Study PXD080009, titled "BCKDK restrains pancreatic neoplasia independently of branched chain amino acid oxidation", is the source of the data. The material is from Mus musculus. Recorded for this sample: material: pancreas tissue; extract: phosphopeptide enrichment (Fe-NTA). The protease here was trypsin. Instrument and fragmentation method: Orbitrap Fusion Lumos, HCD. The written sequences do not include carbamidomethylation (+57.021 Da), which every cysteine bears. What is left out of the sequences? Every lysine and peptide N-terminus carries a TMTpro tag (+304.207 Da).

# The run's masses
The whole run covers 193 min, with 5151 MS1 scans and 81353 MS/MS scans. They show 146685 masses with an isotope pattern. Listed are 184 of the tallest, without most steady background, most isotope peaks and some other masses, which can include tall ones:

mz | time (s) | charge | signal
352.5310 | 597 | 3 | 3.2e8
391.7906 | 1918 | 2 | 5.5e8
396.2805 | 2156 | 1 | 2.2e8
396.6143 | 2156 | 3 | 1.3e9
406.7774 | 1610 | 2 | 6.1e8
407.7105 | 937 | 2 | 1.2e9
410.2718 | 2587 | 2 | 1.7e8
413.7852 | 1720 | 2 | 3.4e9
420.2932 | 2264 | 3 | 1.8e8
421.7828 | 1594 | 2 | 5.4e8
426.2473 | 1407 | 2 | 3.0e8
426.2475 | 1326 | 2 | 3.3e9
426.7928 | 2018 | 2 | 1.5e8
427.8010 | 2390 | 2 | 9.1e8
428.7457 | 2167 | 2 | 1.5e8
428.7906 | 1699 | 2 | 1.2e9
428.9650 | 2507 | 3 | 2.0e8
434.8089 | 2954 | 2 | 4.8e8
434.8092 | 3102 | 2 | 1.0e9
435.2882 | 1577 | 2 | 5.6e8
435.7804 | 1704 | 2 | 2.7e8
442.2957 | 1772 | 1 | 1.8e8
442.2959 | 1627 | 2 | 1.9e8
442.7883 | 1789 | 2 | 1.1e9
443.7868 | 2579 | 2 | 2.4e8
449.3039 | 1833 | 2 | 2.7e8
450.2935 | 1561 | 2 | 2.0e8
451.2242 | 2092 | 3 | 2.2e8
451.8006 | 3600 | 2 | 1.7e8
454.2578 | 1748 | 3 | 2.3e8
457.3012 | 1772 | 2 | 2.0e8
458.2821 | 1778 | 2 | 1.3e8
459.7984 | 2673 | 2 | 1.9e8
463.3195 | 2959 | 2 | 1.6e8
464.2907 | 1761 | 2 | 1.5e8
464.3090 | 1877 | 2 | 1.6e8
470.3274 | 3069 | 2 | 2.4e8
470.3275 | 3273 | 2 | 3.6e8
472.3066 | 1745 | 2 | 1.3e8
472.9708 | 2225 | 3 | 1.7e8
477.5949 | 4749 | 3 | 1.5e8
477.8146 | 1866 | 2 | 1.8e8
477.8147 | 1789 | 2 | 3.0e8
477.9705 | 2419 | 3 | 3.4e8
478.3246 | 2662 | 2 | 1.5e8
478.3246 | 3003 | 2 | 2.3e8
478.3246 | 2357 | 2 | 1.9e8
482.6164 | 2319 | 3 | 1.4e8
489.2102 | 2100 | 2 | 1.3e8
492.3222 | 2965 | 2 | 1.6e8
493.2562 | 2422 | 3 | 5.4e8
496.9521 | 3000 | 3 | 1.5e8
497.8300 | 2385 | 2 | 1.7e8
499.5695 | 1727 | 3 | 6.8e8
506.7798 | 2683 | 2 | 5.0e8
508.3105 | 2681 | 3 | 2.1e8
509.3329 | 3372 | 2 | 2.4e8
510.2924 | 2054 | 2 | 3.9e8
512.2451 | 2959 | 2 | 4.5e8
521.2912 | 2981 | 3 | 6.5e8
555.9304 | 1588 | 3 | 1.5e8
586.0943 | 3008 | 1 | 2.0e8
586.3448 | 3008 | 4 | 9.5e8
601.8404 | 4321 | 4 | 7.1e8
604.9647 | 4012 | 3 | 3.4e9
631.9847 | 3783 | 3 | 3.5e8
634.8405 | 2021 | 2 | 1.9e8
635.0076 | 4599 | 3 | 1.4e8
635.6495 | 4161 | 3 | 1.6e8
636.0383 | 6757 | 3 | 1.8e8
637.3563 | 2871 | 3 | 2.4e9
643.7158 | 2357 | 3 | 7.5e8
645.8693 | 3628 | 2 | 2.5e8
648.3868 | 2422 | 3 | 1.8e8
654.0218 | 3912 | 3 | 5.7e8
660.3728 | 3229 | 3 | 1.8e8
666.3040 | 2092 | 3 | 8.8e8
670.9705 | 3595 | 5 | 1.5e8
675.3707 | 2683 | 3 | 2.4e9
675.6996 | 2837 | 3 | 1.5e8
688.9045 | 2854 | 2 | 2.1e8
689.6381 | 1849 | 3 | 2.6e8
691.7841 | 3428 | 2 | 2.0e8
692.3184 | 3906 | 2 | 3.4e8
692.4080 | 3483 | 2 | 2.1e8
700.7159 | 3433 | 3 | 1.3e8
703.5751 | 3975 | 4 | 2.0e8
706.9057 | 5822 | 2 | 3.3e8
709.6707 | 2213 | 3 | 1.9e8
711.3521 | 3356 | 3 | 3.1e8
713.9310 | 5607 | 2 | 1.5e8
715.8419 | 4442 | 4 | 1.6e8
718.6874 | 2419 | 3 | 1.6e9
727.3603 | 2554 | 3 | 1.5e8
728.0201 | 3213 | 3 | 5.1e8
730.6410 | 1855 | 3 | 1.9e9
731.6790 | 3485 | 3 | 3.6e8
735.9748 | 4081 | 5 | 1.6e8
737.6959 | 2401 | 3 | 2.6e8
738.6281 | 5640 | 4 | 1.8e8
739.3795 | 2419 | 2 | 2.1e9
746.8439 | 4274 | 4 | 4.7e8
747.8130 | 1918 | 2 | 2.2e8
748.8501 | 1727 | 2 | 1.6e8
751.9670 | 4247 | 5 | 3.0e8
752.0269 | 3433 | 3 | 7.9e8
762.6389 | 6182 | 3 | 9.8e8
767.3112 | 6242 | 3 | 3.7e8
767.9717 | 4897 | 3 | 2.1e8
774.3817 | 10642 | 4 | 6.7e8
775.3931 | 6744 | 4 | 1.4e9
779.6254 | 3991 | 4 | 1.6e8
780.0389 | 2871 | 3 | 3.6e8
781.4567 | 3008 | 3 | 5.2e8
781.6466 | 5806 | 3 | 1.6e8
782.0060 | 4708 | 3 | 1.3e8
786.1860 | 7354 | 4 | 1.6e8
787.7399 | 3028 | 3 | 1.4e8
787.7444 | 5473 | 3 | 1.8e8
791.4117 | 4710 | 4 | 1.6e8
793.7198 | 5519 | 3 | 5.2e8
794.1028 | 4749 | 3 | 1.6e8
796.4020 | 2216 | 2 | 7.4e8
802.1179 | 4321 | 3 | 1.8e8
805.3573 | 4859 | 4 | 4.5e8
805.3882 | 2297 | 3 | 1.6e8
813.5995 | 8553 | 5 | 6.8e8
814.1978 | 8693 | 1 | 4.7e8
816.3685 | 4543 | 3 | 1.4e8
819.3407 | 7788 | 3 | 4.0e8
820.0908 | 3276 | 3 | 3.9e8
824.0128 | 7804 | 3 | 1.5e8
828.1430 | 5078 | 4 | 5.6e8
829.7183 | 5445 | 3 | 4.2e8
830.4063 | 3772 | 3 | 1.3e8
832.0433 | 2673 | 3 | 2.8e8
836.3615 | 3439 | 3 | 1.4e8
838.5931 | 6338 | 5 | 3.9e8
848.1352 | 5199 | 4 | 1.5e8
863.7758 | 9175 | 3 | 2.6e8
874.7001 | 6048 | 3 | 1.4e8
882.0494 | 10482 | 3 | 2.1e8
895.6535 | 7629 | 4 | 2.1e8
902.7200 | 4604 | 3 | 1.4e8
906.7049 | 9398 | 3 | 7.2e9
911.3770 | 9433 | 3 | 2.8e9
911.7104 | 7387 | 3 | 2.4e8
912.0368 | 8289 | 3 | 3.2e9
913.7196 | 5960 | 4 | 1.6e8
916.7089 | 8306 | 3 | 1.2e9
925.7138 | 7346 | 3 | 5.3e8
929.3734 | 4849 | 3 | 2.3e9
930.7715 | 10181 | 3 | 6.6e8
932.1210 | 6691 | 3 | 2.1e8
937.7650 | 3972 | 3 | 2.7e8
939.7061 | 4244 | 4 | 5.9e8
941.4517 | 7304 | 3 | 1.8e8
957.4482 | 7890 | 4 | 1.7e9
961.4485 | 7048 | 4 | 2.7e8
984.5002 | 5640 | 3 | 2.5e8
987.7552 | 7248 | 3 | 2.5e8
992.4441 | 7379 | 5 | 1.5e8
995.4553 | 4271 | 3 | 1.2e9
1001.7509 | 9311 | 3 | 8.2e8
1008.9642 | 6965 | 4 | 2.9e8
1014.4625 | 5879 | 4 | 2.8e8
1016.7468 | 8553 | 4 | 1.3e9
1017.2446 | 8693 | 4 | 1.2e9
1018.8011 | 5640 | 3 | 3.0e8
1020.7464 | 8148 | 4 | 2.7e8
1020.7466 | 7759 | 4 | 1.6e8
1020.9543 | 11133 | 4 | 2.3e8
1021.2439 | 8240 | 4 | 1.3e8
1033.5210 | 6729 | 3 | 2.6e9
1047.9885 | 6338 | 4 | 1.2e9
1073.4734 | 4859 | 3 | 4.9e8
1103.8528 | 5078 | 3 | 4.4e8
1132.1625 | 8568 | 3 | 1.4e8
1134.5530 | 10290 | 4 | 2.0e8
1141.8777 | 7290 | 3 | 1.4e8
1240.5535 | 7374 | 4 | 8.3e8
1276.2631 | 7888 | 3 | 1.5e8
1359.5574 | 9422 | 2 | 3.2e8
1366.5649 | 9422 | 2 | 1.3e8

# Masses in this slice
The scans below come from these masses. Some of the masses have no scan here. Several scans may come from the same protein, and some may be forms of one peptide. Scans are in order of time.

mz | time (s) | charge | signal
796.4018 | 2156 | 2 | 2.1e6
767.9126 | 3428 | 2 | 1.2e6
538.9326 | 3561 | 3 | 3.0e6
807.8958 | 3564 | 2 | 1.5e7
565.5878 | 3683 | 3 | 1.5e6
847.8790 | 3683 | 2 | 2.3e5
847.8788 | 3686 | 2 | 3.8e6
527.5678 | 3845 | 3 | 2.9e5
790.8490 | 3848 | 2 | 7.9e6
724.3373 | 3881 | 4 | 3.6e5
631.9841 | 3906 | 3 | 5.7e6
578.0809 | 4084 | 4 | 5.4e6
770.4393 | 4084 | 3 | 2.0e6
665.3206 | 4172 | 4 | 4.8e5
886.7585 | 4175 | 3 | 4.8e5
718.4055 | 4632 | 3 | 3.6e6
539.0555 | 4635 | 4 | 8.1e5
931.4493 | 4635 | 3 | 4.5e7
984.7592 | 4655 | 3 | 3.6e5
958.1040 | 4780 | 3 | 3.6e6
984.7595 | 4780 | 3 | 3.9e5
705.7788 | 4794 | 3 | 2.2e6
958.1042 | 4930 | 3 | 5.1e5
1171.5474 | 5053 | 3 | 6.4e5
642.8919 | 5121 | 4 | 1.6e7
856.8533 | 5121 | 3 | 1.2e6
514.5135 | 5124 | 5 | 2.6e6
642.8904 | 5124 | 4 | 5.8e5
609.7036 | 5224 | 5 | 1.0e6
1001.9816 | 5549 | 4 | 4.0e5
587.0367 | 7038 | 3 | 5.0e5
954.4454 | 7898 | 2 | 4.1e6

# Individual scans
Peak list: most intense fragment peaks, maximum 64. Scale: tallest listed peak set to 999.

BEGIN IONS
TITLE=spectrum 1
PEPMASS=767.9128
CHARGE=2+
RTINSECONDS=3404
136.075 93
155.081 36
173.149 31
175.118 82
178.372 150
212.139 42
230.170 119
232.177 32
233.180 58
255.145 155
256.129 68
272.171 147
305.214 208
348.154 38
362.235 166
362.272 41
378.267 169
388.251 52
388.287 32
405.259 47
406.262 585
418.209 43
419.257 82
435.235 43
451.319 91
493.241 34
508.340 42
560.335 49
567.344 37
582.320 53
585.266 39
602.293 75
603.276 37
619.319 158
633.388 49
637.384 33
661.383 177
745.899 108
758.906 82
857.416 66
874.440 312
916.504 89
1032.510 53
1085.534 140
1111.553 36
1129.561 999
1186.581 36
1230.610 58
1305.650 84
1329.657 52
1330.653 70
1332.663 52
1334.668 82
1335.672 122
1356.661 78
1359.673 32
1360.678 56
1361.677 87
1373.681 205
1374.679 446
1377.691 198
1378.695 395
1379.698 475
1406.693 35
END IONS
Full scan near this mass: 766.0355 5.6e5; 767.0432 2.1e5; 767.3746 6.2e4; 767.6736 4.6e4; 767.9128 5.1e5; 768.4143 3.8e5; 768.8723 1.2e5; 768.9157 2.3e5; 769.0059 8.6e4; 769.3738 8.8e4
Peptide call: TPGTPGTPSYPR (99%)
Peaks accounted for: y1 175.118, y2 272.171, y3 435.235, y5 619.319, y8 874.440, y10 1032.510, y11 1129.561, b1 406.262, b3 560.335, b4 661.383, b7 916.504, y2-NH3 255.145, y3-NH3 418.209, y5-NH3 602.293, y8-NH3 857.416, y11-H2O 1111.553, a1 378.267, a4 633.388, parent-H2O^2 758.906, int(PG) 155.081, int(PGT) 256.129, int(PSY) 348.154, int(PGTPSY) 603.276, immonium Y 136.075, intact tag 305.214

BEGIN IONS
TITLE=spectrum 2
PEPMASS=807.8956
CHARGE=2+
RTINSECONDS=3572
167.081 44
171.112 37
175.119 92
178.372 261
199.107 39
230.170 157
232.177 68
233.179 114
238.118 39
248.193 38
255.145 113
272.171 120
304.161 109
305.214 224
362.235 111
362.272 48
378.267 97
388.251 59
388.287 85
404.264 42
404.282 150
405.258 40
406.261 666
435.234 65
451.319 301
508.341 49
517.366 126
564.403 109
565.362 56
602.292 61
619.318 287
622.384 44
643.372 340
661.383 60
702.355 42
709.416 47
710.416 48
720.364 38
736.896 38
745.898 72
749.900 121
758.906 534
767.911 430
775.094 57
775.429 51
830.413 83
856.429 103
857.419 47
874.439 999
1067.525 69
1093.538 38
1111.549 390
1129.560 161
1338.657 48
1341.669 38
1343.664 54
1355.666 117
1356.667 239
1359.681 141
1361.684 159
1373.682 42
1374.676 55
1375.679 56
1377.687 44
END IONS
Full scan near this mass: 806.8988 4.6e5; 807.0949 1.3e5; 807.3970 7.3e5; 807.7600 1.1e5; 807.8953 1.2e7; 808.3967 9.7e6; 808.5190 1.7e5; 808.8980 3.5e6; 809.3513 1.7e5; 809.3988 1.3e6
Relative to scan 1, this peptide measures about 79.97 Da heavier. Shared peaks include that scan's b1, y1, y2, y3, y5 and y8.
Peptide call: TPGT[Phospho]PGTPSYPR (95%)
Peaks accounted for: y1 175.119, y2 272.171, y3 435.234, y5 619.318, y6 720.364, y8 874.439, b1 406.261, y2-NH3 255.145, y5-NH3 602.292, y6-H2O 702.355, y8-H2O 856.429, y8-NH3 857.419, y11-H3PO4 1111.549, b4-H3PO4 643.372, a1 378.267, parent-H3PO4^2 758.906, int(TP-CO) 171.112, int(TP) 199.107, intact tag 305.214

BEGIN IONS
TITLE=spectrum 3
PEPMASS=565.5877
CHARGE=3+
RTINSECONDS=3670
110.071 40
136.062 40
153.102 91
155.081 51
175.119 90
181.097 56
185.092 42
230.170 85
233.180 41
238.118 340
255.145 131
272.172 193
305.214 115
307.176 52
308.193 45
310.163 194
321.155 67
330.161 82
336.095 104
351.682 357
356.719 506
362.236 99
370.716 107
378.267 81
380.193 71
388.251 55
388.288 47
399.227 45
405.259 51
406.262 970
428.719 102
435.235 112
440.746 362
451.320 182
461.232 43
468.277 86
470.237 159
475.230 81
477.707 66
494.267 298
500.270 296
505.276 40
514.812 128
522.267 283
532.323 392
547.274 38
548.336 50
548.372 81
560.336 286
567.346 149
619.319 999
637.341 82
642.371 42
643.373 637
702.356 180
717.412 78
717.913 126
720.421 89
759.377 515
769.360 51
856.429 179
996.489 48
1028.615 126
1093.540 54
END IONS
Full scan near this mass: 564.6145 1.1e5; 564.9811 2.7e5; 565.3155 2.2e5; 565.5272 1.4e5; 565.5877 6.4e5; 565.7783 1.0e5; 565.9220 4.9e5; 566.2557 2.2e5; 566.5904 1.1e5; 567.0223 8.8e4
Relative to scan 2, this peptide measures about 79.96 Da heavier. Recurring here: scan 2's b1, y1, y2, y3 and y5.
Peptide call: TPGT[Phospho]PGT[Phospho]PSYPR (99%)
Peaks accounted for: y1 175.119, y2 272.172, y3 435.235, y4 522.267, y5 619.319, y5^2 310.163, y8^2 477.707, b1 406.262, b3 560.336, y2-NH3 255.145, y6-H3PO4 702.356, y6-H3PO4^2 351.682, y7-H3PO4 759.377, y7-H3PO4^2 380.193, y8-H3PO4 856.429, y8-H3PO4^2 428.719, b4-H3PO4 643.373, a1 378.267, int(PG) 155.081, int(PS) 185.092, int(PGT[Phospho]) 336.095, intact tag 305.214

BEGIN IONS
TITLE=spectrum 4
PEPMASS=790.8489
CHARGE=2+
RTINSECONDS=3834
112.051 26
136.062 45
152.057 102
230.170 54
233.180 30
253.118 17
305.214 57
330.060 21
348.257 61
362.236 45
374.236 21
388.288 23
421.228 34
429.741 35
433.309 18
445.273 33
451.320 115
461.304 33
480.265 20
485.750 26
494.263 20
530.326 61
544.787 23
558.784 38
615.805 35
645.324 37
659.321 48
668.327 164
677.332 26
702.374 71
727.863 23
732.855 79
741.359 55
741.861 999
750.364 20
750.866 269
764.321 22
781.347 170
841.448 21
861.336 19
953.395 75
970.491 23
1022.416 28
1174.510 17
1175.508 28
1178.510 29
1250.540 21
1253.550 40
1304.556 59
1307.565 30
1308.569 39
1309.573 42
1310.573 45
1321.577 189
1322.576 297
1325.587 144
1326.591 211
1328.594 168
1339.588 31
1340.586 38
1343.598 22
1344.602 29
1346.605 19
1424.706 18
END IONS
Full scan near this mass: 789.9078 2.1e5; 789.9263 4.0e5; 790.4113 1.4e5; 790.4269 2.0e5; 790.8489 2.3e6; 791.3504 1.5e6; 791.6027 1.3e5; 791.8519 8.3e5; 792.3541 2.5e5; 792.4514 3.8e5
Peptide call: GVS[Phospho]GDREENSF (99%)
Peaks accounted for: y2 253.118, y6 781.347, y8 953.395, b1 362.236, b2 461.304, y6-NH3 764.321, y9-H3PO4 1022.416, b3-H3PO4 530.326, b5-H3PO4 702.374, b6-H3PO4^2 429.741, b7-H3PO4^2 494.263, b8-H3PO4^2 558.784, b9-H2O 1310.573, b9-H3PO4^2 615.805, b10-H3PO4^2 659.321, a2 433.309, parent-H3PO4^2 741.861, intact tag 305.214

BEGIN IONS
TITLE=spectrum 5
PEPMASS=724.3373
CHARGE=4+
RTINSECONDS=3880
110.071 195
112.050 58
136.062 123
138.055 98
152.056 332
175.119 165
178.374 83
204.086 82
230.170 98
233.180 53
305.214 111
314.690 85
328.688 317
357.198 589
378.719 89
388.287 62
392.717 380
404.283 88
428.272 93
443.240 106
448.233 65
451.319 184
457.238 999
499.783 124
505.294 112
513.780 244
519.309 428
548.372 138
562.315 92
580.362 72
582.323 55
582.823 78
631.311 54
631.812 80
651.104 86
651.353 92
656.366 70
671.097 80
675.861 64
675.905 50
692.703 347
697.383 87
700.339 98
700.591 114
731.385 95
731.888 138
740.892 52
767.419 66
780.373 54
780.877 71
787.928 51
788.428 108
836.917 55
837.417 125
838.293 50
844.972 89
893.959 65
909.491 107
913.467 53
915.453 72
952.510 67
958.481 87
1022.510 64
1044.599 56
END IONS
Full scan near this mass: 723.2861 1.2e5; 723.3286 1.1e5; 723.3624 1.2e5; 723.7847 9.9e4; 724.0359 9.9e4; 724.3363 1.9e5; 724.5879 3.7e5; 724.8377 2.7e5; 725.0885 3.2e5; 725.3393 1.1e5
Peptide call: VDHGAEIITQS[Phospho]PS[Phospho]RSSVAS[Phospho]PRR (25%); or VDHGAEIITQS[Phospho]PSRS[Phospho]SVAS[Phospho]PRR (20%); or VDHGAEIITQS[Phospho]PSRSS[Phospho]VAS[Phospho]PRR (15%); or VDHGAEIITQS[Phospho]PS[Phospho]RS[Phospho]SVASPRR (5%); or something else (35%)
Peaks accounted for (best match): y1 175.119, y3 428.272, b1 404.283, b2 519.309, b3 656.366, b3^2 328.688, b4^2 357.198, b5^2 392.717, b6 913.467, b6^2 457.238, b7^2 513.780, y11-H3PO4^2 631.311, b6-H2O^2 448.233, immonium H 110.071, intact tag 305.214, y11-H3PO4^2 13C 631.812

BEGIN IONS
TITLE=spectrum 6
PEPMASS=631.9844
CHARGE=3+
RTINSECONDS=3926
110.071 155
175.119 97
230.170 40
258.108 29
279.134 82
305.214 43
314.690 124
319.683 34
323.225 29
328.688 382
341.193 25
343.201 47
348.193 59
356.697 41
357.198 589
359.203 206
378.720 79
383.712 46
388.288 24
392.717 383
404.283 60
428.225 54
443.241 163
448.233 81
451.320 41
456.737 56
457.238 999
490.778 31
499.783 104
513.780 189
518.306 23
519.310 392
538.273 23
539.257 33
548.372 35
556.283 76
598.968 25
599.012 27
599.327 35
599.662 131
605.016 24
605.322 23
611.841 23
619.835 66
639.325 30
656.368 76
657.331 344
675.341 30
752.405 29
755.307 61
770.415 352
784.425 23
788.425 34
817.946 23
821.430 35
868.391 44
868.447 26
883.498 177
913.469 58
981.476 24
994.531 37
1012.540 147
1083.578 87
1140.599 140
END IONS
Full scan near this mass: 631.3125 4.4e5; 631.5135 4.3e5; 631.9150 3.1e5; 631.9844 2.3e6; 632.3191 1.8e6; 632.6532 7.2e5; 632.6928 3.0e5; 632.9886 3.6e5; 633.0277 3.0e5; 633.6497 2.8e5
Peptide call: VDHGAEIITQS[Phospho]PSR (95%)
Peaks accounted for: y1 175.119, y3 359.203, y6 755.307, y7 868.391, y8 981.476, b1 404.283, b2 519.310, b3 656.368, b3^2 328.688, b4^2 357.198, b5 784.425, b5^2 392.717, b6 913.469, b6^2 457.238, b7^2 513.780, y3-H2O 341.193, y4-H3PO4 428.225, y5-H3PO4 556.283, y6-H3PO4 657.331, y7-H3PO4 770.415, y8-H3PO4 883.498, y9-H3PO4 1012.540, y10-H3PO4 1083.578, y11-H3PO4 1140.599, b3-H2O^2 319.683, b4-H2O^2 348.193, b5-H2O^2 383.712, b6-H2O^2 448.233, b9-H2O^2 611.841, parent-H3PO4^3 599.327, int(GAE) 258.108, immonium H 110.071, intact tag 305.214

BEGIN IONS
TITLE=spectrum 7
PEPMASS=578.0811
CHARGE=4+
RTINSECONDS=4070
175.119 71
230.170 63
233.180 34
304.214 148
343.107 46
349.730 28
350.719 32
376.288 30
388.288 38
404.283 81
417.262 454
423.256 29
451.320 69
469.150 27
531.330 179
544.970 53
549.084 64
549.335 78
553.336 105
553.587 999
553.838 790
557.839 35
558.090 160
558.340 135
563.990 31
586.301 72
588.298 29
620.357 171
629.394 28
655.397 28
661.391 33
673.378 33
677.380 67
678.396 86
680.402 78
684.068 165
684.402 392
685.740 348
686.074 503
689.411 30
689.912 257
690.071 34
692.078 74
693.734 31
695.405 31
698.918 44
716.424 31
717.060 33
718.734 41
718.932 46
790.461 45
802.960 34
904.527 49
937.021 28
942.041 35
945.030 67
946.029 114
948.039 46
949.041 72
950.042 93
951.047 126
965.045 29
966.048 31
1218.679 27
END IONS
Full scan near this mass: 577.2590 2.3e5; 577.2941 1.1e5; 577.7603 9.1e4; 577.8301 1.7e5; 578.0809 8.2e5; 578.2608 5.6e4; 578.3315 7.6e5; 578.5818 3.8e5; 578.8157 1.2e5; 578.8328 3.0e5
Peptide call: VTDGISKS[Phospho]PEKR (95%)
Peaks accounted for: y1 175.119, y2^2 304.214, y4^2 417.262, y9^3 563.990, b1 404.283, b3 620.357, b4 677.380, b5 790.461, b7^2 655.397, y11-H3PO4^2 904.527, b8-H3PO4^2 689.912, b10-H3PO4^2 802.960, a1 376.288, parent-H3PO4^4 553.587, parent-H3PO4^4 13C 553.838

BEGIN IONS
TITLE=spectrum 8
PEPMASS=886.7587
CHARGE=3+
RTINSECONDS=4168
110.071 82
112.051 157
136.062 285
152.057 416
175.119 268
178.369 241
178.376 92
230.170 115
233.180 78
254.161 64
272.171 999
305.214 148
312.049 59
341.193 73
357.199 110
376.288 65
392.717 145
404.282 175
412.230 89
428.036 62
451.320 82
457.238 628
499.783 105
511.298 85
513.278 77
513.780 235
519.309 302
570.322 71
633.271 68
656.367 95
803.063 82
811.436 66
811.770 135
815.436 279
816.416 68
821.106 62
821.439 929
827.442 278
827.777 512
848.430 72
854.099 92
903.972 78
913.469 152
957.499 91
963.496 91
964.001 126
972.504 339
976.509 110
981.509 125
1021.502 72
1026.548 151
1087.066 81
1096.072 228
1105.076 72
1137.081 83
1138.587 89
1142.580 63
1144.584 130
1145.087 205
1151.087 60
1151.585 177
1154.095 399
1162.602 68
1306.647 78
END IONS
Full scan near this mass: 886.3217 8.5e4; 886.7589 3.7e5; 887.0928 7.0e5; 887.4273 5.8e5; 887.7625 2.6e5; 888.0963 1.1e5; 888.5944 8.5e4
Against scan 6, the neutral mass is about 764.32 Da heavier. The peaks in common include scan 6's b2, b3, b4^2, b5^2, b6, b6^2, b7^2 and y1.
Peptide call: VDHGAEIITQS[Phospho]PSRSSVAS[Phospho]PR (75%); or VDHGAEIIT[Phospho]QSPSRSSVAS[Phospho]PR (5%); or VDHGAEIITQSPSRSS[Phospho]VAS[Phospho]PR (5%)
Peaks accounted for (best match): y1 175.119, y2 272.171, b1 404.282, b2 519.309, b3 656.367, b4^2 357.199, b5^2 392.717, b6 913.469, b6^2 457.238, b7 1026.548, b7^2 513.780, b8^2 570.322, y2-H2O 254.161, y3-H3PO4 341.193, y4-H3PO4 412.230, y5-H3PO4 511.298, y10-H3PO4^2 513.278, y19-H3PO4^2 1021.502, b16-H3PO4^2 976.509, a1 376.288, parent-H3PO4^3 854.099, immonium H 110.071, intact tag 305.214

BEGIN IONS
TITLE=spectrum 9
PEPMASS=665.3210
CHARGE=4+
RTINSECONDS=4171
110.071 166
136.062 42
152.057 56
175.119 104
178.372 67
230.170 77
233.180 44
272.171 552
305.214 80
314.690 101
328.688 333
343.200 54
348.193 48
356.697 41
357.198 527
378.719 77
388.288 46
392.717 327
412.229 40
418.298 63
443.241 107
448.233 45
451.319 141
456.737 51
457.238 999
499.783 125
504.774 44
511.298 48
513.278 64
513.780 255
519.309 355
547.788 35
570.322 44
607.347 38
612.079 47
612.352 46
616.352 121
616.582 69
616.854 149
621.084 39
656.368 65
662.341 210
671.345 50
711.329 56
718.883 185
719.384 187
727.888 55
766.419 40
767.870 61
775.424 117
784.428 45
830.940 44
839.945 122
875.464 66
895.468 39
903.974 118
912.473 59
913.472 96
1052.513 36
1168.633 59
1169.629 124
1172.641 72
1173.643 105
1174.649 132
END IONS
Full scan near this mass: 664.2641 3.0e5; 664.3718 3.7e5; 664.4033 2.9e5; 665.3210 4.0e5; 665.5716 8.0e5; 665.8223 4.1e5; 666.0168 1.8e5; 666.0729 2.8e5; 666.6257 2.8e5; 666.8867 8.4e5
Against scan 6, this peptide measures about 764.32 Da heavier. The peaks in common include that scan's b3^2, b4^2, b5, b5^2, b6, b6^2, b7^2 and y1.
Peptide call: VDHGAEIITQS[Phospho]PSRSSVAS[Phospho]PR (85%); or VDHGAEIIT[Phospho]QSPSRSSVAS[Phospho]PR (10%)
Peaks accounted for (best match): y1 175.119, y2 272.171, b2 519.309, b3 656.368, b3^2 328.688, b4^2 357.198, b5 784.428, b5^2 392.717, b6 913.472, b6^2 457.238, b7^2 513.780, b8^2 570.322, y4-H3PO4 412.229, y5-H3PO4 511.298, y10-H3PO4^2 513.278, y13-H3PO4^2 711.329, y14-H3PO4^2 767.870, b4-H2O^2 348.193, b5-H2O 766.419, b6-H2O^2 448.233, b7-H2O^2 504.774, b11-H3PO4^2 719.384, immonium H 110.071, intact tag 305.214

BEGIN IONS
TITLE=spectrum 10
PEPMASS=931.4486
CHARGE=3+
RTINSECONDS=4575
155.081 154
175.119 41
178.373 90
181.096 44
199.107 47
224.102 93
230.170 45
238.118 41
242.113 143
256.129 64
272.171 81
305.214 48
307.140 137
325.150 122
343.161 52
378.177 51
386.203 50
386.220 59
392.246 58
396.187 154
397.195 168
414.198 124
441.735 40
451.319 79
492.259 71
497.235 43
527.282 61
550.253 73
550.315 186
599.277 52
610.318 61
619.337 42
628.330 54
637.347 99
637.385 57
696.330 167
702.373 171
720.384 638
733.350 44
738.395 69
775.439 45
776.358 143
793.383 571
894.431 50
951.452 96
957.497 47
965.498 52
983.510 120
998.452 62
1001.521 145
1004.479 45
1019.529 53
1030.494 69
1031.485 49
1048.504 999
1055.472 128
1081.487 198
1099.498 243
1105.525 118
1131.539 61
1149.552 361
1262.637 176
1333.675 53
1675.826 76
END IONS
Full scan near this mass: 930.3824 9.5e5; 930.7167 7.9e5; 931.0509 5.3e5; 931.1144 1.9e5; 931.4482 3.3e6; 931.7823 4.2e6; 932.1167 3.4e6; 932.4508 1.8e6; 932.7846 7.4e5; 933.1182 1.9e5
Peptide call: SGTST[Phospho]PTTPGSTAITPGTPPSYSSR (55%); or SGTSTPTT[Phospho]PGSTAITPGTPPSYSSR (20%); or SGTSTPT[Phospho]TPGSTAITPGTPPSYSSR (20%)
Peaks accounted for (best match): y1 175.119, y5 599.277, y6 696.330, y7 793.383, y7^2 397.195, y8 894.431, y9 951.452, y10 1048.504, y11 1149.552, y12 1262.637, y13 1333.675, y17 1675.826, b1 392.246, b3 550.315, b4 637.347, y7-NH3 776.358, y10-H2O 1030.494, y10-NH3 1031.485, y11-H2O 1131.539, b4-H2O 619.337, b5-H3PO4 720.384, b7-H2O 998.452, b8-H3PO4 1019.529, b8-H2O 1099.498, int(PG) 155.081, int(PT-H2O) 181.096, int(PT) 199.107, int(PGS-H2O) 224.102, int(TPG-H2O) 238.118, int(PGS) 242.113, int(TPG) 256.129, int(TPGS) 343.161, int(PGSTA) 414.198, int(PGSTAI) 527.282, intact tag 305.214

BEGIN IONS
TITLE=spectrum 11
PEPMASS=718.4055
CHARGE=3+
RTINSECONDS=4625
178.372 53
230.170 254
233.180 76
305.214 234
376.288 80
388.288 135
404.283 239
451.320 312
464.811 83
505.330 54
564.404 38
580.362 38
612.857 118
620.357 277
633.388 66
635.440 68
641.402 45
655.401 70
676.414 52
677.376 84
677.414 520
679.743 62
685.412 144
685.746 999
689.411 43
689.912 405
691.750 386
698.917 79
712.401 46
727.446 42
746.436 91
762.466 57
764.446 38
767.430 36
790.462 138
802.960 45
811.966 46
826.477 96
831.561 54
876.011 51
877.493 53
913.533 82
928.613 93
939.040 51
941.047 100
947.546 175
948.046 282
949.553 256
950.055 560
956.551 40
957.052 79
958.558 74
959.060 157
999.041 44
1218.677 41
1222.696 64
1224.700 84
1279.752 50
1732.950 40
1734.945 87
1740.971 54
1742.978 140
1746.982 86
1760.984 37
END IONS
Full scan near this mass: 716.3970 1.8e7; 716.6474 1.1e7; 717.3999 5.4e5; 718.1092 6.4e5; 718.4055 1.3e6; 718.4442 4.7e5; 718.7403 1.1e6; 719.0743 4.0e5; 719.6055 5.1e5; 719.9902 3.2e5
Relative to scan 7, the neutral mass is about 156.10 Da lighter. Shared peaks include scan 7's b1, b3, b4, b5 and b7^2.
Peptide call: VTDGISKS[Phospho]PEK (99%)
Peaks accounted for: y1 451.320, y2 580.362, y3 677.414, y8^2 767.430, b1 404.283, b2 505.330, b3 620.357, b4 677.376, b5 790.462, b6 877.493, b7^2 655.401, y4-H3PO4 746.436, y6-H3PO4^2 633.388, y10-H3PO4^2 826.477, b8-H3PO4^2 689.912, b10-H3PO4^2 802.960, a1 376.288, a5 762.466, parent-H3PO4^3 685.746, parent-H2O^3 712.401, intact tag 305.214
Likely also present: KEETQPPVALK [z=3] - y2 564.404, y3 635.440, y5 831.561, y6 928.613, b5 1224.700

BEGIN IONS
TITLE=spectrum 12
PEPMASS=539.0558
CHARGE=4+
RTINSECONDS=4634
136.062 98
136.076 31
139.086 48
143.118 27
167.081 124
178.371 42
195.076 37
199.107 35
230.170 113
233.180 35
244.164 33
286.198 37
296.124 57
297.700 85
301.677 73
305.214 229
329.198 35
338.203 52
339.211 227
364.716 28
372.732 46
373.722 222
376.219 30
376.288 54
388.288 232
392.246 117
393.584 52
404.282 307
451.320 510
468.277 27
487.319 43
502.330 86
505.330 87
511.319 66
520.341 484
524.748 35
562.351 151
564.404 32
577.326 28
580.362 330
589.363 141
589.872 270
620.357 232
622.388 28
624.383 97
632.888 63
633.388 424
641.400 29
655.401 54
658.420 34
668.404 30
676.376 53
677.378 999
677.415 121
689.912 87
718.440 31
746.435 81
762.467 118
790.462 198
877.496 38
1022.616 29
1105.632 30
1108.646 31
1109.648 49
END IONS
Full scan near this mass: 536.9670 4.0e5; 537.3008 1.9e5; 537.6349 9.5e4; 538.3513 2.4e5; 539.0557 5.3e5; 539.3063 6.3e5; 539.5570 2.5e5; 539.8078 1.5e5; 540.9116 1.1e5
Same neutral mass as scan 11, in a different charge state and at about the same time. The peaks in common include scan 11's b3, b4, b5, b6, b7^2, y1, y2 and y3.
Peptide call: VTDGISKS[Phospho]PEK (99%)
Peaks accounted for: y1 451.320, y2 580.362, y3 677.415, y3^2 339.211, b1 404.282, b2 505.330, b3 620.357, b4 677.378, b5 790.462, b6 877.496, b7^2 655.401, y2-H2O 562.351, y4-H3PO4 746.435, y4-H3PO4^2 373.722, y5-H3PO4^2 589.872, y6-H3PO4^2 633.388, y8-H3PO4^2 718.440, b2-H2O 487.319, b8-H3PO4^2 689.912, a1 376.288, a5 762.467, int(SK-H2O) 502.330, int(SK) 520.341, intact tag 305.214

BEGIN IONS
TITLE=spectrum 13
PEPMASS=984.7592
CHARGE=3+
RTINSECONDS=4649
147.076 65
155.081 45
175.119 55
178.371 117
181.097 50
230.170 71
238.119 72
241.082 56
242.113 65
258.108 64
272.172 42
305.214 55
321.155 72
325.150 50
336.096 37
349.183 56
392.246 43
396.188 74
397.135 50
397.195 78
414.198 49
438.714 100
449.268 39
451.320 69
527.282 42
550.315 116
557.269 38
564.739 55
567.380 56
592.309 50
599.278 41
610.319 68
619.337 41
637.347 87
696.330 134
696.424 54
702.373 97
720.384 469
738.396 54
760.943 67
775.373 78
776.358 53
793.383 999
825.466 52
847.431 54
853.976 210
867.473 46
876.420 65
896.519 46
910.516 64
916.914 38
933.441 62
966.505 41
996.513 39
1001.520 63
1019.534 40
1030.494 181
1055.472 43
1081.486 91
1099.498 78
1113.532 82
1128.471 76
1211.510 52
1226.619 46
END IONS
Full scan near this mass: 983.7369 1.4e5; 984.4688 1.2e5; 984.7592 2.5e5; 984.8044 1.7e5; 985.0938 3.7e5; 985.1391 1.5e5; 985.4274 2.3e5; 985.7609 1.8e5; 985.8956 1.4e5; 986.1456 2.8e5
Peptide call: SGTSTPTT[Phospho]PGSTAIT[Phospho]PGT[Phospho]PPSYSSR (60%); or SGTSTPT[Phospho]TPGSTAIT[Phospho]PGT[Phospho]PPSYSSR (30%)
Peaks accounted for (best match): y1 175.119, y3 349.183, y5 599.278, y6 696.330, y7 793.383, y7^2 397.195, y10 1128.471, y10^2 564.739, b1 392.246, b2 449.268, b3 550.315, b4 637.347, b5 738.396, y7-H2O 775.373, y7-NH3 776.358, y8-H3PO4 876.420, y8-H3PO4^2 438.714, y9-H3PO4 933.441, y10-H3PO4 1030.494, y11-H3PO4 1211.510, b4-H2O 619.337, b5-H2O 720.384, b8-H3PO4 1019.534, b8-H2O 1099.498, int(PG) 155.081, int(PGS) 242.113, int(T[Phospho]PG) 336.096, int(PGSTA) 414.198, int(PGSTAI) 527.282, intact tag 305.214

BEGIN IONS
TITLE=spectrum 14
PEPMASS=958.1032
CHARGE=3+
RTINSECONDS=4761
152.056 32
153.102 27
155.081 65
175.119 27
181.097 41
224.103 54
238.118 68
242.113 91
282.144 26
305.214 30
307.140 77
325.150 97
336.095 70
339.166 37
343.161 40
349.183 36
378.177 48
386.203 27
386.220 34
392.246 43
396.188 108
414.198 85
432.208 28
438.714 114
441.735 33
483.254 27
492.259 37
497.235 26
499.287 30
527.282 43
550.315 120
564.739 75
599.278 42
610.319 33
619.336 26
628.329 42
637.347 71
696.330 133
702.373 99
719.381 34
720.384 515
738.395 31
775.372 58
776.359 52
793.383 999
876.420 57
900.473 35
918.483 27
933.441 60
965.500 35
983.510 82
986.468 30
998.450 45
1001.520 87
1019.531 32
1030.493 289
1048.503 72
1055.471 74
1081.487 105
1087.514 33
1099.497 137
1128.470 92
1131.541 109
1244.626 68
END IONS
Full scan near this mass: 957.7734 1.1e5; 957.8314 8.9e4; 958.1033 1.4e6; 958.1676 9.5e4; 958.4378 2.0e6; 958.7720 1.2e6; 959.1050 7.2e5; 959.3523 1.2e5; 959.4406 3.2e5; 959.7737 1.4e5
Peptide call: SGTST[Phospho]PTTPGSTAITPGT[Phospho]PPSYSSR (65%); or SGTSTPT[Phospho]TPGSTAITPGT[Phospho]PPSYSSR (15%); or SGTSTPTT[Phospho]PGSTAITPGT[Phospho]PPSYSSR (15%)
Peaks accounted for (best match): y1 175.119, y3 349.183, y5 599.278, y6 696.330, y7 793.383, y10 1128.470, y10^2 564.739, b1 392.246, b3 550.315, b4 637.347, y7-H2O 775.372, y7-NH3 776.359, y8-H3PO4 876.420, y8-H3PO4^2 438.714, y9-H3PO4 933.441, y10-H3PO4 1030.493, y11-H3PO4 1131.541, y12-H3PO4 1244.626, b4-H2O 619.336, b5-H3PO4 720.384, b7-H3PO4 918.483, b7-H2O 998.450, b8-H3PO4 1019.531, b8-H2O 1099.497, int(PG) 155.081, int(PGS-H2O) 224.103, int(PGS) 242.113, int(PPS) 282.144, int(PGT[Phospho]) 336.095, int(TPGS) 343.161, int(PGSTA) 414.198, int(PGSTAI) 527.282, intact tag 305.214

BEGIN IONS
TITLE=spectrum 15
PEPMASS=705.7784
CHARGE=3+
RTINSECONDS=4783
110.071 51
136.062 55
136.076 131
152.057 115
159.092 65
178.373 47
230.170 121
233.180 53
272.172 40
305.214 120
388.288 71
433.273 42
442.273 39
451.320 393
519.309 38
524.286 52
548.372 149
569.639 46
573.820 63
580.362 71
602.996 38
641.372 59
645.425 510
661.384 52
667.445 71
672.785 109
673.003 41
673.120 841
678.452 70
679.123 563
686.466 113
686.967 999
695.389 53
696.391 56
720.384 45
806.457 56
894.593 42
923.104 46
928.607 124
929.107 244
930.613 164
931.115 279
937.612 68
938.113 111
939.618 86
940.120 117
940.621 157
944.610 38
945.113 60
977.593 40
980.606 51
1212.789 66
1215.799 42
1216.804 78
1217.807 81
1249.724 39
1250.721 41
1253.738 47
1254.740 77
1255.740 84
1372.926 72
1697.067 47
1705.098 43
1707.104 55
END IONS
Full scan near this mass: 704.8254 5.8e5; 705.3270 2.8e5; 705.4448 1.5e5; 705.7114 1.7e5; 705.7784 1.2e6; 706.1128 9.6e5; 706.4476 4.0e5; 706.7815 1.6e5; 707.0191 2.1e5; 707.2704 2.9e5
Peptide call: KVAIIRT[Phospho]PPK (90%)
Peaks accounted for: y1 451.320, y2 548.372, y3 645.425, b7-H3PO4 1372.926, b7-H3PO4^2 686.967, parent-H3PO4^3 673.120, intact tag 305.214

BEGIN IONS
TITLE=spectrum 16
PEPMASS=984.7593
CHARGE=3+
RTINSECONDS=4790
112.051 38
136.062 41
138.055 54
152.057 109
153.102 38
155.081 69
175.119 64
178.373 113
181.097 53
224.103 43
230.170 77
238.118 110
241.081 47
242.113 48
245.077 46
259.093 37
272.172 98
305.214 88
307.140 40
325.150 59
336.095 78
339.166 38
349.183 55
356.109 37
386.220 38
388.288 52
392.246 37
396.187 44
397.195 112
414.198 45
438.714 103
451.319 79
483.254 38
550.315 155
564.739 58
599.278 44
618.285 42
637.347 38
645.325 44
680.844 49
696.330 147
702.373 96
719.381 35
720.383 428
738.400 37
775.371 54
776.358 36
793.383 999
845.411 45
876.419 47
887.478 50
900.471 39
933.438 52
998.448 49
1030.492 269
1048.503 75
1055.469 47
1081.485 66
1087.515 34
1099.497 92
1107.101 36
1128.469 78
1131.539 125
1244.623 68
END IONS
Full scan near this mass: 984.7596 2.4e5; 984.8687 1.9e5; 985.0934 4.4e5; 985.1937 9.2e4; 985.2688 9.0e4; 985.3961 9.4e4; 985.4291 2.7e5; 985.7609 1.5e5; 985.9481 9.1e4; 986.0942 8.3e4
Peptide call: SGTST[Phospho]PTT[Phospho]PGSTAITPGT[Phospho]PPSYSSR (45%); or SGTST[Phospho]PT[Phospho]TPGSTAITPGT[Phospho]PPSYSSR (30%); or SGTSTPT[Phospho]T[Phospho]PGSTAITPGT[Phospho]PPSYSSR (15%)
Peaks accounted for (best match): y1 175.119, y3 349.183, y5 599.278, y6 696.330, y7 793.383, y7^2 397.195, y10 1128.469, y10^2 564.739, b1 392.246, b3 550.315, b4 637.347, y7-H2O 775.371, y7-NH3 776.358, y8-H3PO4 876.419, y8-H3PO4^2 438.714, y9-H3PO4 933.438, y10-H3PO4 1030.492, y11-H3PO4 1131.539, y12-H3PO4 1244.623, b5-H3PO4 720.383, b7-H2O 998.448, b8-H3PO4 1099.497, int(PG) 155.081, int(PGS-H2O) 224.103, int(PGS) 242.113, int(T[Phospho]PG) 336.095, int(PGSTA) 414.198, intact tag 305.214

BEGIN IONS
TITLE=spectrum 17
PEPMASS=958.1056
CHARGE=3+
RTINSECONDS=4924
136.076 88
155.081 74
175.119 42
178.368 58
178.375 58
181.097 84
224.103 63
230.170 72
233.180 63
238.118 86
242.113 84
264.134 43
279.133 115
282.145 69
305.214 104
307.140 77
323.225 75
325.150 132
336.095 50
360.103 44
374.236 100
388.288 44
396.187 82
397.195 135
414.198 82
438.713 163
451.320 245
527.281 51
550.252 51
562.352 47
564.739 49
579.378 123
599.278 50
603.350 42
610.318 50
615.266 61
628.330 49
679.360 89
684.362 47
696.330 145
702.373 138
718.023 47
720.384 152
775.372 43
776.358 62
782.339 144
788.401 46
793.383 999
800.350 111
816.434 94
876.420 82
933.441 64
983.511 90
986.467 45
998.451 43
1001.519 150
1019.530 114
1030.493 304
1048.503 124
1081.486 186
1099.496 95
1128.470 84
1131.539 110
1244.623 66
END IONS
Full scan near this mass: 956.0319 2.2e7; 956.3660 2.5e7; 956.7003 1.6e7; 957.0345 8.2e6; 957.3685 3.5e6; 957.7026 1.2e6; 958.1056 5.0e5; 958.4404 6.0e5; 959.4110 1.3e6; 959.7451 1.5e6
Peptide call: S[Phospho]GTSTPTTPGSTAITPGT[Phospho]PPSYSSR (40%); or SGTST[Phospho]PTTPGSTAITPGT[Phospho]PPSYSSR (30%); or SGTS[Phospho]TPTTPGSTAITPGT[Phospho]PPSYSSR (15%); or SGT[Phospho]STPTTPGSTAITPGT[Phospho]PPSYSSR (5%)
Peaks accounted for (best match): y1 175.119, y5 599.278, y6 696.330, y7 793.383, y7^2 397.195, y10 1128.470, y10^2 564.739, y11^2 615.266, y7-H2O 775.372, y7-NH3 776.358, y8-H3PO4 876.420, y8-H3PO4^2 438.713, y9-H3PO4 933.441, y10-H3PO4 1030.493, y11-H3PO4 1131.539, y12-H3PO4 1244.623, b5-H3PO4 720.384, b5-H2O 800.350, b7-H2O 998.451, b8-H3PO4 1019.530, b8-H2O 1099.496, int(PG) 155.081, int(PGS-H2O) 224.103, int(PGS) 242.113, int(PPS-H2O) 264.134, int(PPS) 282.145, int(PGT[Phospho]) 336.095, int(PGSTA) 414.198, int(PGSTAI) 527.281, immonium Y 136.076, intact tag 305.214

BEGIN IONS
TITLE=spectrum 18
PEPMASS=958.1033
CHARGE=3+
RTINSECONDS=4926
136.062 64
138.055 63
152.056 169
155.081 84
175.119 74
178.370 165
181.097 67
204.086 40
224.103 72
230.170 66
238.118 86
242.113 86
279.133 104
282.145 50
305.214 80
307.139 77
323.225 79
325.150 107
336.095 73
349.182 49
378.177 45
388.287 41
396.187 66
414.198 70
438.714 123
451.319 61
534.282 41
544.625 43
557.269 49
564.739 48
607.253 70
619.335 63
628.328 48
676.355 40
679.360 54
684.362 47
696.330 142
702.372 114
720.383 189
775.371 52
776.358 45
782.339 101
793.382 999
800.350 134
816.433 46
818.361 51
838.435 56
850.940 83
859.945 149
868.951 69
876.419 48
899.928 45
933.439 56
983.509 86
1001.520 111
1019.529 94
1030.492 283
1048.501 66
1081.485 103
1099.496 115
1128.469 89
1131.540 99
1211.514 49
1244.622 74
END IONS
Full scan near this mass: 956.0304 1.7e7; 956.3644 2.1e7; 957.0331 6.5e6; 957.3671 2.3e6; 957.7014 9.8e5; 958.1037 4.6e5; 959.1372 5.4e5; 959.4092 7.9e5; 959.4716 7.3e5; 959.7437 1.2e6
Peptide call: S[Phospho]GTSTPTTPGSTAITPGT[Phospho]PPSYSSR (25%); or SGTST[Phospho]PTTPGSTAITPGT[Phospho]PPSYSSR (25%); or SGTS[Phospho]TPTTPGSTAITPGT[Phospho]PPSYSSR (25%); or SGT[Phospho]STPTTPGSTAITPGT[Phospho]PPSYSSR (20%)
Peaks accounted for (best match): y1 175.119, y3 349.182, y6 696.330, y7 793.382, y10 1128.469, y10^2 564.739, b5 818.361, y7-H2O 775.371, y7-NH3 776.358, y8-H3PO4 876.419, y8-H3PO4^2 438.714, y9-H3PO4 933.439, y10-H3PO4 1030.492, y11-H3PO4 1131.540, y11-H2O 1211.514, y12-H3PO4 1244.622, b4-H3PO4 619.335, b5-H3PO4 720.383, b5-H2O 800.350, b8-H3PO4 1019.529, b8-H2O 1099.496, int(PG) 155.081, int(PGS-H2O) 224.103, int(PGS) 242.113, int(PPS) 282.145, int(PGT[Phospho]) 336.095, int(PGSTA) 414.198, intact tag 305.214

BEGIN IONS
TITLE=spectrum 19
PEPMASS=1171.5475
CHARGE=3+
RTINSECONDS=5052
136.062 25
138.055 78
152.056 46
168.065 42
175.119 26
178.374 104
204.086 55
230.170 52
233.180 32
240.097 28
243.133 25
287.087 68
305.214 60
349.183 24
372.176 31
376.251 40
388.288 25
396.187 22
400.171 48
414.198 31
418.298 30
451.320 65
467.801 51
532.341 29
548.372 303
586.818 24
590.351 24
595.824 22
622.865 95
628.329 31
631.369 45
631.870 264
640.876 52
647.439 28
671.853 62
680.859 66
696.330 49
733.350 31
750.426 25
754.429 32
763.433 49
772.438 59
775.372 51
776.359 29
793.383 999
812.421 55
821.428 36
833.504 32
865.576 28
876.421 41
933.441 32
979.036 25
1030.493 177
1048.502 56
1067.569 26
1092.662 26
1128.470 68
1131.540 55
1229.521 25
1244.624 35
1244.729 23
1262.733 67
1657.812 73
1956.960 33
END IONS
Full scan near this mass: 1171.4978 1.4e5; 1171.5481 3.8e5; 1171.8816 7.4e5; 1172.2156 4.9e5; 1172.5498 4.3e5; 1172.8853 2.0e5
Peptide call: AGKS[Phospho]GTST[Phospho]PTTPGSTAITPGT[Phospho]PPSYSSR (65%); or AGKS[Phospho]GTSTPTT[Phospho]PGSTAITPGT[Phospho]PPSYSSR (15%); or AGKS[Phospho]GTS[Phospho]TPTTPGSTAITPGT[Phospho]PPSYSSR (5%)
Peaks accounted for (best match): y1 175.119, y3 349.183, y6 696.330, y7 793.383, y10 1128.470, y11 1229.521, b1 376.251, b3 865.576, b6^2 595.824, y7-H2O 775.372, y7-NH3 776.359, y8-H3PO4 876.421, y9-H3PO4 933.441, y10-H3PO4 1030.493, y11-H3PO4 1131.540, y12-H3PO4 1244.624, y17-H3PO4 1657.812, y20-H3PO4 1956.960, b4-H3PO4^2 467.801, b6-H3PO4 1092.662, b6-H2O^2 586.818, b7-H3PO4^2 590.351, b8-H3PO4^2 680.859, int(PGSTA) 414.198, intact tag 305.214

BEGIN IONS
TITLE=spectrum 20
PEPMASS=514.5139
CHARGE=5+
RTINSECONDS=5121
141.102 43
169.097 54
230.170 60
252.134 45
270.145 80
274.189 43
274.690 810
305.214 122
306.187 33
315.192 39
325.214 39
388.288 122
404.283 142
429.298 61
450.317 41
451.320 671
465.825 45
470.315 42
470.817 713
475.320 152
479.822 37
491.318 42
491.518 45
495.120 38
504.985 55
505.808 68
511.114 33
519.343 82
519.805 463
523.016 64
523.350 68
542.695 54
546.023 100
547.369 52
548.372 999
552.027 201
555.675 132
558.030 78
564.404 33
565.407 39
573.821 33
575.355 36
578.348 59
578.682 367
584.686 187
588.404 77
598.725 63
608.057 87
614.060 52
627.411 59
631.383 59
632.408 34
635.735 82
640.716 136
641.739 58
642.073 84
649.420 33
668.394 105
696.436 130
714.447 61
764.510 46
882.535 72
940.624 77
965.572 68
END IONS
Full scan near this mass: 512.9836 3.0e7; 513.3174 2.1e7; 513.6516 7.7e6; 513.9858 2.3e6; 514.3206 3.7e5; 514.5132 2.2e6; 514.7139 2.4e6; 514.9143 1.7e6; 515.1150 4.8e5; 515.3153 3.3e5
Peptide call: VAIIRT[Phospho]PPKSPATPK (98%)
Peaks accounted for: y1 451.320, y2 548.372, y2^2 274.690, y3 649.420, y3^2 325.214, b1 404.283, b2 475.320, b3 588.404, b5^2 429.298, b6^2 519.805, b9^3 555.675, b10^3 584.686, b12^3 640.716, b6-H3PO4 940.624, b6-H3PO4^2 470.817, b7-H3PO4^2 519.343, parent-NH3^5 511.114, int(PA-CO) 141.102, int(PA) 169.097, int(PAT-H2O) 252.134, int(PAT) 270.145, int(PPK) 627.411, int(PPKS) 714.447, int(PPKSPA) 882.535, intact tag 305.214

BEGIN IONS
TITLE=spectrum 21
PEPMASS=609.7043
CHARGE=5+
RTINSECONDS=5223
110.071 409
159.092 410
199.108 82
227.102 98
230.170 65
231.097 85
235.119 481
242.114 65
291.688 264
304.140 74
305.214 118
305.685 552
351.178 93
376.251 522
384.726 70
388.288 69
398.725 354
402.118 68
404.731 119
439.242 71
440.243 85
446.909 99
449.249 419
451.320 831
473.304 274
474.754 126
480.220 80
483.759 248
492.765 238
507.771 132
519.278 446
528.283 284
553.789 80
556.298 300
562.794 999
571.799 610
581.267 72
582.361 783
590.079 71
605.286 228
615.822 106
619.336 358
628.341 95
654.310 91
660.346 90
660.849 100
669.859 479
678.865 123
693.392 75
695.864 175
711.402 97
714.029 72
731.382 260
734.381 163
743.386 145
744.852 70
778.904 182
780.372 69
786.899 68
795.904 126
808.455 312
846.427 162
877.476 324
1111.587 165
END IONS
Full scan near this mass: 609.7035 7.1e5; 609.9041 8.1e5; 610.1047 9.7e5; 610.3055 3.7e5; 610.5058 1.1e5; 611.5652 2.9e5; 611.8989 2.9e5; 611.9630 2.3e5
Peptide call: APHWTSASLTEAAAHPHS[Phospho]PEMK (99%)
Peaks accounted for: y1 451.320, y2 582.361, y2^2 291.688, y3 711.402, y4 808.455, y4^2 404.731, y7^2 605.286, y10^2 744.852, y11^2 780.372, b1 376.251, b2 473.304, b3^2 305.685, b4^2 398.725, b5^2 449.249, b6^2 492.765, b7^2 528.283, b8^2 571.799, b9^2 628.341, b10^2 678.865, b11^2 743.386, b12^2 778.904, y3-H2O 693.392, y5-H3PO4 877.476, y5-H3PO4^2 439.242, y6-H3PO4^2 507.771, y7-H3PO4 1111.587, y7-H3PO4^2 556.298, y9-H3PO4^2 660.346, y10-H3PO4^2 695.864, y11-H3PO4^2 731.382, y12-H3PO4^2 795.904, y13-H3PO4^2 846.427, b5-H2O^2 440.243, b6-H2O^2 483.759, b7-H2O^2 519.278, b8-H2O^2 562.794, b9-H2O^2 619.336, b10-H2O^2 669.859, b11-H2O^2 734.381, int(PE-CO) 199.108, int(PE) 227.102, int(TE) 231.097, int(PH) 235.119, int(AAAH) 351.178, int(PHS[Phospho]) 402.118, immonium H 110.071, immonium W 159.092, intact tag 305.214, y9-H3PO4^2 13C 660.849

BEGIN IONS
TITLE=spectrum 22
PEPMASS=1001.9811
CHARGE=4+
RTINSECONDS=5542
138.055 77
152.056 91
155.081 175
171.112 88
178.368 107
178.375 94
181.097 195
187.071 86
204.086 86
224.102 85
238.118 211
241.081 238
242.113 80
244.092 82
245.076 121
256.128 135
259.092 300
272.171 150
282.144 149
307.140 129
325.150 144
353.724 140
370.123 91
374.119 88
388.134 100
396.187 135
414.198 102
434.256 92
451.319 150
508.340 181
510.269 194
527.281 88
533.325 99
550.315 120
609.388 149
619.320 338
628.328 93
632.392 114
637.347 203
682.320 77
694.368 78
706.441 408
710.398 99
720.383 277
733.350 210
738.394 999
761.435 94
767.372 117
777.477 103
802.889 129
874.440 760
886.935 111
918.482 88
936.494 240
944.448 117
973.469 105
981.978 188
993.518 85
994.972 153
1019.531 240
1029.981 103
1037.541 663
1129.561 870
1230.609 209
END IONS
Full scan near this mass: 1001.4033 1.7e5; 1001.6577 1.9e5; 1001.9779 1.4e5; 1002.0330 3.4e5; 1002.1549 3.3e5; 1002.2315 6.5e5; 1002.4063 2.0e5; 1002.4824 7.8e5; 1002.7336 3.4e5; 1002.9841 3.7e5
Peptide call: SGTSTPTTPGSTAIT[Phospho]PGTPPSYSSRTPGTPGTPSYPR with an M+1 precursor (20%); or SGTSTPTTPGSTAITPGT[Phospho]PPSYSSRTPGTPGTPSYPR with an M+1 precursor (15%); or SGTSTPTTPGS[Phospho]TAITPGTPPSYSSRTPGTPGTPSYPR with an M+1 precursor (15%); or SGTSTPTTPGSTAITPGTPPS[Phospho]YSSRTPGTPGTPSYPR with an M+1 precursor (10%); or something else (40%)
Peaks accounted for (best match): y2 272.171, y5 619.320, y8 874.440, y11 1129.561, y12 1230.609, b3 550.315, b4 637.347, b5 738.394, b7 936.494, b8 1037.541, b5-H2O 720.383, b7-H2O 918.482, b8-H2O 1019.531, a5 710.398, int(PG) 155.081, int(PGS-H2O) 224.102, int(TPG-H2O) 238.118, int(PGS) 242.113, int(TPG) 256.128, int(PPS) 282.144, int(PGSTA) 414.198, int(PGSTAI) 527.281

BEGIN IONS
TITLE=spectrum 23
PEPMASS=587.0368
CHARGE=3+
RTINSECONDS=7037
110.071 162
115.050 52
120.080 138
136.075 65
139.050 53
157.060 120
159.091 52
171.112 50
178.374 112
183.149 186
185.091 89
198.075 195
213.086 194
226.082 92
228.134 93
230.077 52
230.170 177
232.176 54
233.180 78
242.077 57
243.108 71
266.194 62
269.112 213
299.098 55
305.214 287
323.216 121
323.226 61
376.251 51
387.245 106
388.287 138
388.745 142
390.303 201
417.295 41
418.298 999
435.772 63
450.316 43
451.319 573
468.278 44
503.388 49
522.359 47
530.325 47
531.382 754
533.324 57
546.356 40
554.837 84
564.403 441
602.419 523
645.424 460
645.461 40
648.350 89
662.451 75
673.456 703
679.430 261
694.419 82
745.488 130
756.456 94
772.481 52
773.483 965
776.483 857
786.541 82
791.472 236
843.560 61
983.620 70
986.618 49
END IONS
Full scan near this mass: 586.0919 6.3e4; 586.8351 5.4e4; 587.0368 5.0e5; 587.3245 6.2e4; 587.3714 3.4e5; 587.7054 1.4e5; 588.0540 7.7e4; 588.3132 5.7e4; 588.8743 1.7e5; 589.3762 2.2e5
Peptide call: LINQPLPDLK (99%)
Peaks accounted for: y1 451.319, y2 564.403, y3 679.430, y4 776.483, y4^2 388.745, y6 986.618, b1 418.298, b2 531.382, b3 645.424, b4 773.483, b6 983.620, b4-NH3 756.456, a1 390.303, a2 503.388, a4 745.488, int(PD-CO) 185.091, int(PD) 213.086, int(IN) 228.134, int(NQ) 243.108, intact tag 305.214

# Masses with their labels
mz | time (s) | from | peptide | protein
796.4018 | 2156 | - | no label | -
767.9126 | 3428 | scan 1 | TPGTPGTPSYPR | Map2
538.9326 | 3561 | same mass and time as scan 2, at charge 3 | TPGT[Phospho]PGTPSYPR | Map2
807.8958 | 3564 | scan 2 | TPGT[Phospho]PGTPSYPR | Map2
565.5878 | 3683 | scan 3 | TPGT[Phospho]PGT[Phospho]PSYPR | Map2
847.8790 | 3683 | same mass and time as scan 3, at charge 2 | TPGT[Phospho]PGT[Phospho]PSYPR | Map2
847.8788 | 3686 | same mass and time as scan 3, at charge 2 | TPGT[Phospho]PGT[Phospho]PSYPR | Map2
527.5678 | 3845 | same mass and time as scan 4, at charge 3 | GVS[Phospho]GDREENSF | Map2
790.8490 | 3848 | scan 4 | GVS[Phospho]GDREENSF | Map2
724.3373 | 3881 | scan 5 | VDHGAEIITQS[Phospho]PS[Phospho]RSSVAS[Phospho]PRR (only a guess) | Map2, if the peptide is right
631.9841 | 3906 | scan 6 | VDHGAEIITQS[Phospho]PSR | Map2
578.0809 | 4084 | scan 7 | VTDGISKS[Phospho]PEKR | Map2
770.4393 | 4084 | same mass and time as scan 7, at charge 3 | VTDGISKS[Phospho]PEKR | Map2
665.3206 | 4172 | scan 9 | VDHGAEIITQS[Phospho]PSRSSVAS[Phospho]PR (site uncertain) | Map2
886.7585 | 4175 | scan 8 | VDHGAEIITQS[Phospho]PSRSSVAS[Phospho]PR (site uncertain) | Map2
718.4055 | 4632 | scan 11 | VTDGISKS[Phospho]PEK | Map2
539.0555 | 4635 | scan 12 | VTDGISKS[Phospho]PEK | Map2
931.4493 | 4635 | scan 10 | SGTST[Phospho]PTTPGSTAITPGTPPSYSSR (site uncertain) | Map2
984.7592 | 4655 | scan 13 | SGTSTPTT[Phospho]PGSTAIT[Phospho]PGT[Phospho]PPSYSSR (site uncertain) | Map2
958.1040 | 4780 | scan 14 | SGTST[Phospho]PTTPGSTAITPGT[Phospho]PPSYSSR (site uncertain) | Map2
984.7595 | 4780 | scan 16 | SGTST[Phospho]PTT[Phospho]PGSTAITPGT[Phospho]PPSYSSR (site uncertain) | Map2
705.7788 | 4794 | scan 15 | KVAIIRT[Phospho]PPK | Map2
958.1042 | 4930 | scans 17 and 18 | S[Phospho]GTSTPTTPGSTAITPGT[Phospho]PPSYSSR (site uncertain) | Map2
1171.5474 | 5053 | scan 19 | AGKS[Phospho]GTST[Phospho]PTTPGSTAITPGT[Phospho]PPSYSSR (site uncertain) | Map2
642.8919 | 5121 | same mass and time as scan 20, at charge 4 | VAIIRT[Phospho]PPKSPATPK | Map2
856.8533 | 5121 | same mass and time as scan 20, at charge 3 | VAIIRT[Phospho]PPKSPATPK | Map2
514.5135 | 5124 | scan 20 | VAIIRT[Phospho]PPKSPATPK | Map2
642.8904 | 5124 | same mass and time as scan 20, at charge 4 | VAIIRT[Phospho]PPKSPATPK | Map2
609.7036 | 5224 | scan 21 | APHWTSASLTEAAAHPHS[Phospho]PEMK | Map2
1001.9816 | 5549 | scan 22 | SGTSTPTTPGSTAIT[Phospho]PGTPPSYSSRTPGTPGTPSYPR with an M+1 precursor (only a guess) | Map2, if the peptide is right
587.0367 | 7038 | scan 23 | LINQPLPDLK | Map2
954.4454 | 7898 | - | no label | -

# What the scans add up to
- Scans 1, 2, 3, 4, 6, 7, 8, 9, 10, 11, 12, 13, 14, 15, 16, 17, 18, 19, 20, 21 and 23: 12 peptides of Microtubule-associated protein 2 (Map2, P20357). These scans cover residues 11-32, 1532-1543, 1558-1568, 1589-1628, 1644-1659, 1663-1672 and 1773-1793 of its 1828 residues. Scans 5 and 22 may belong here too.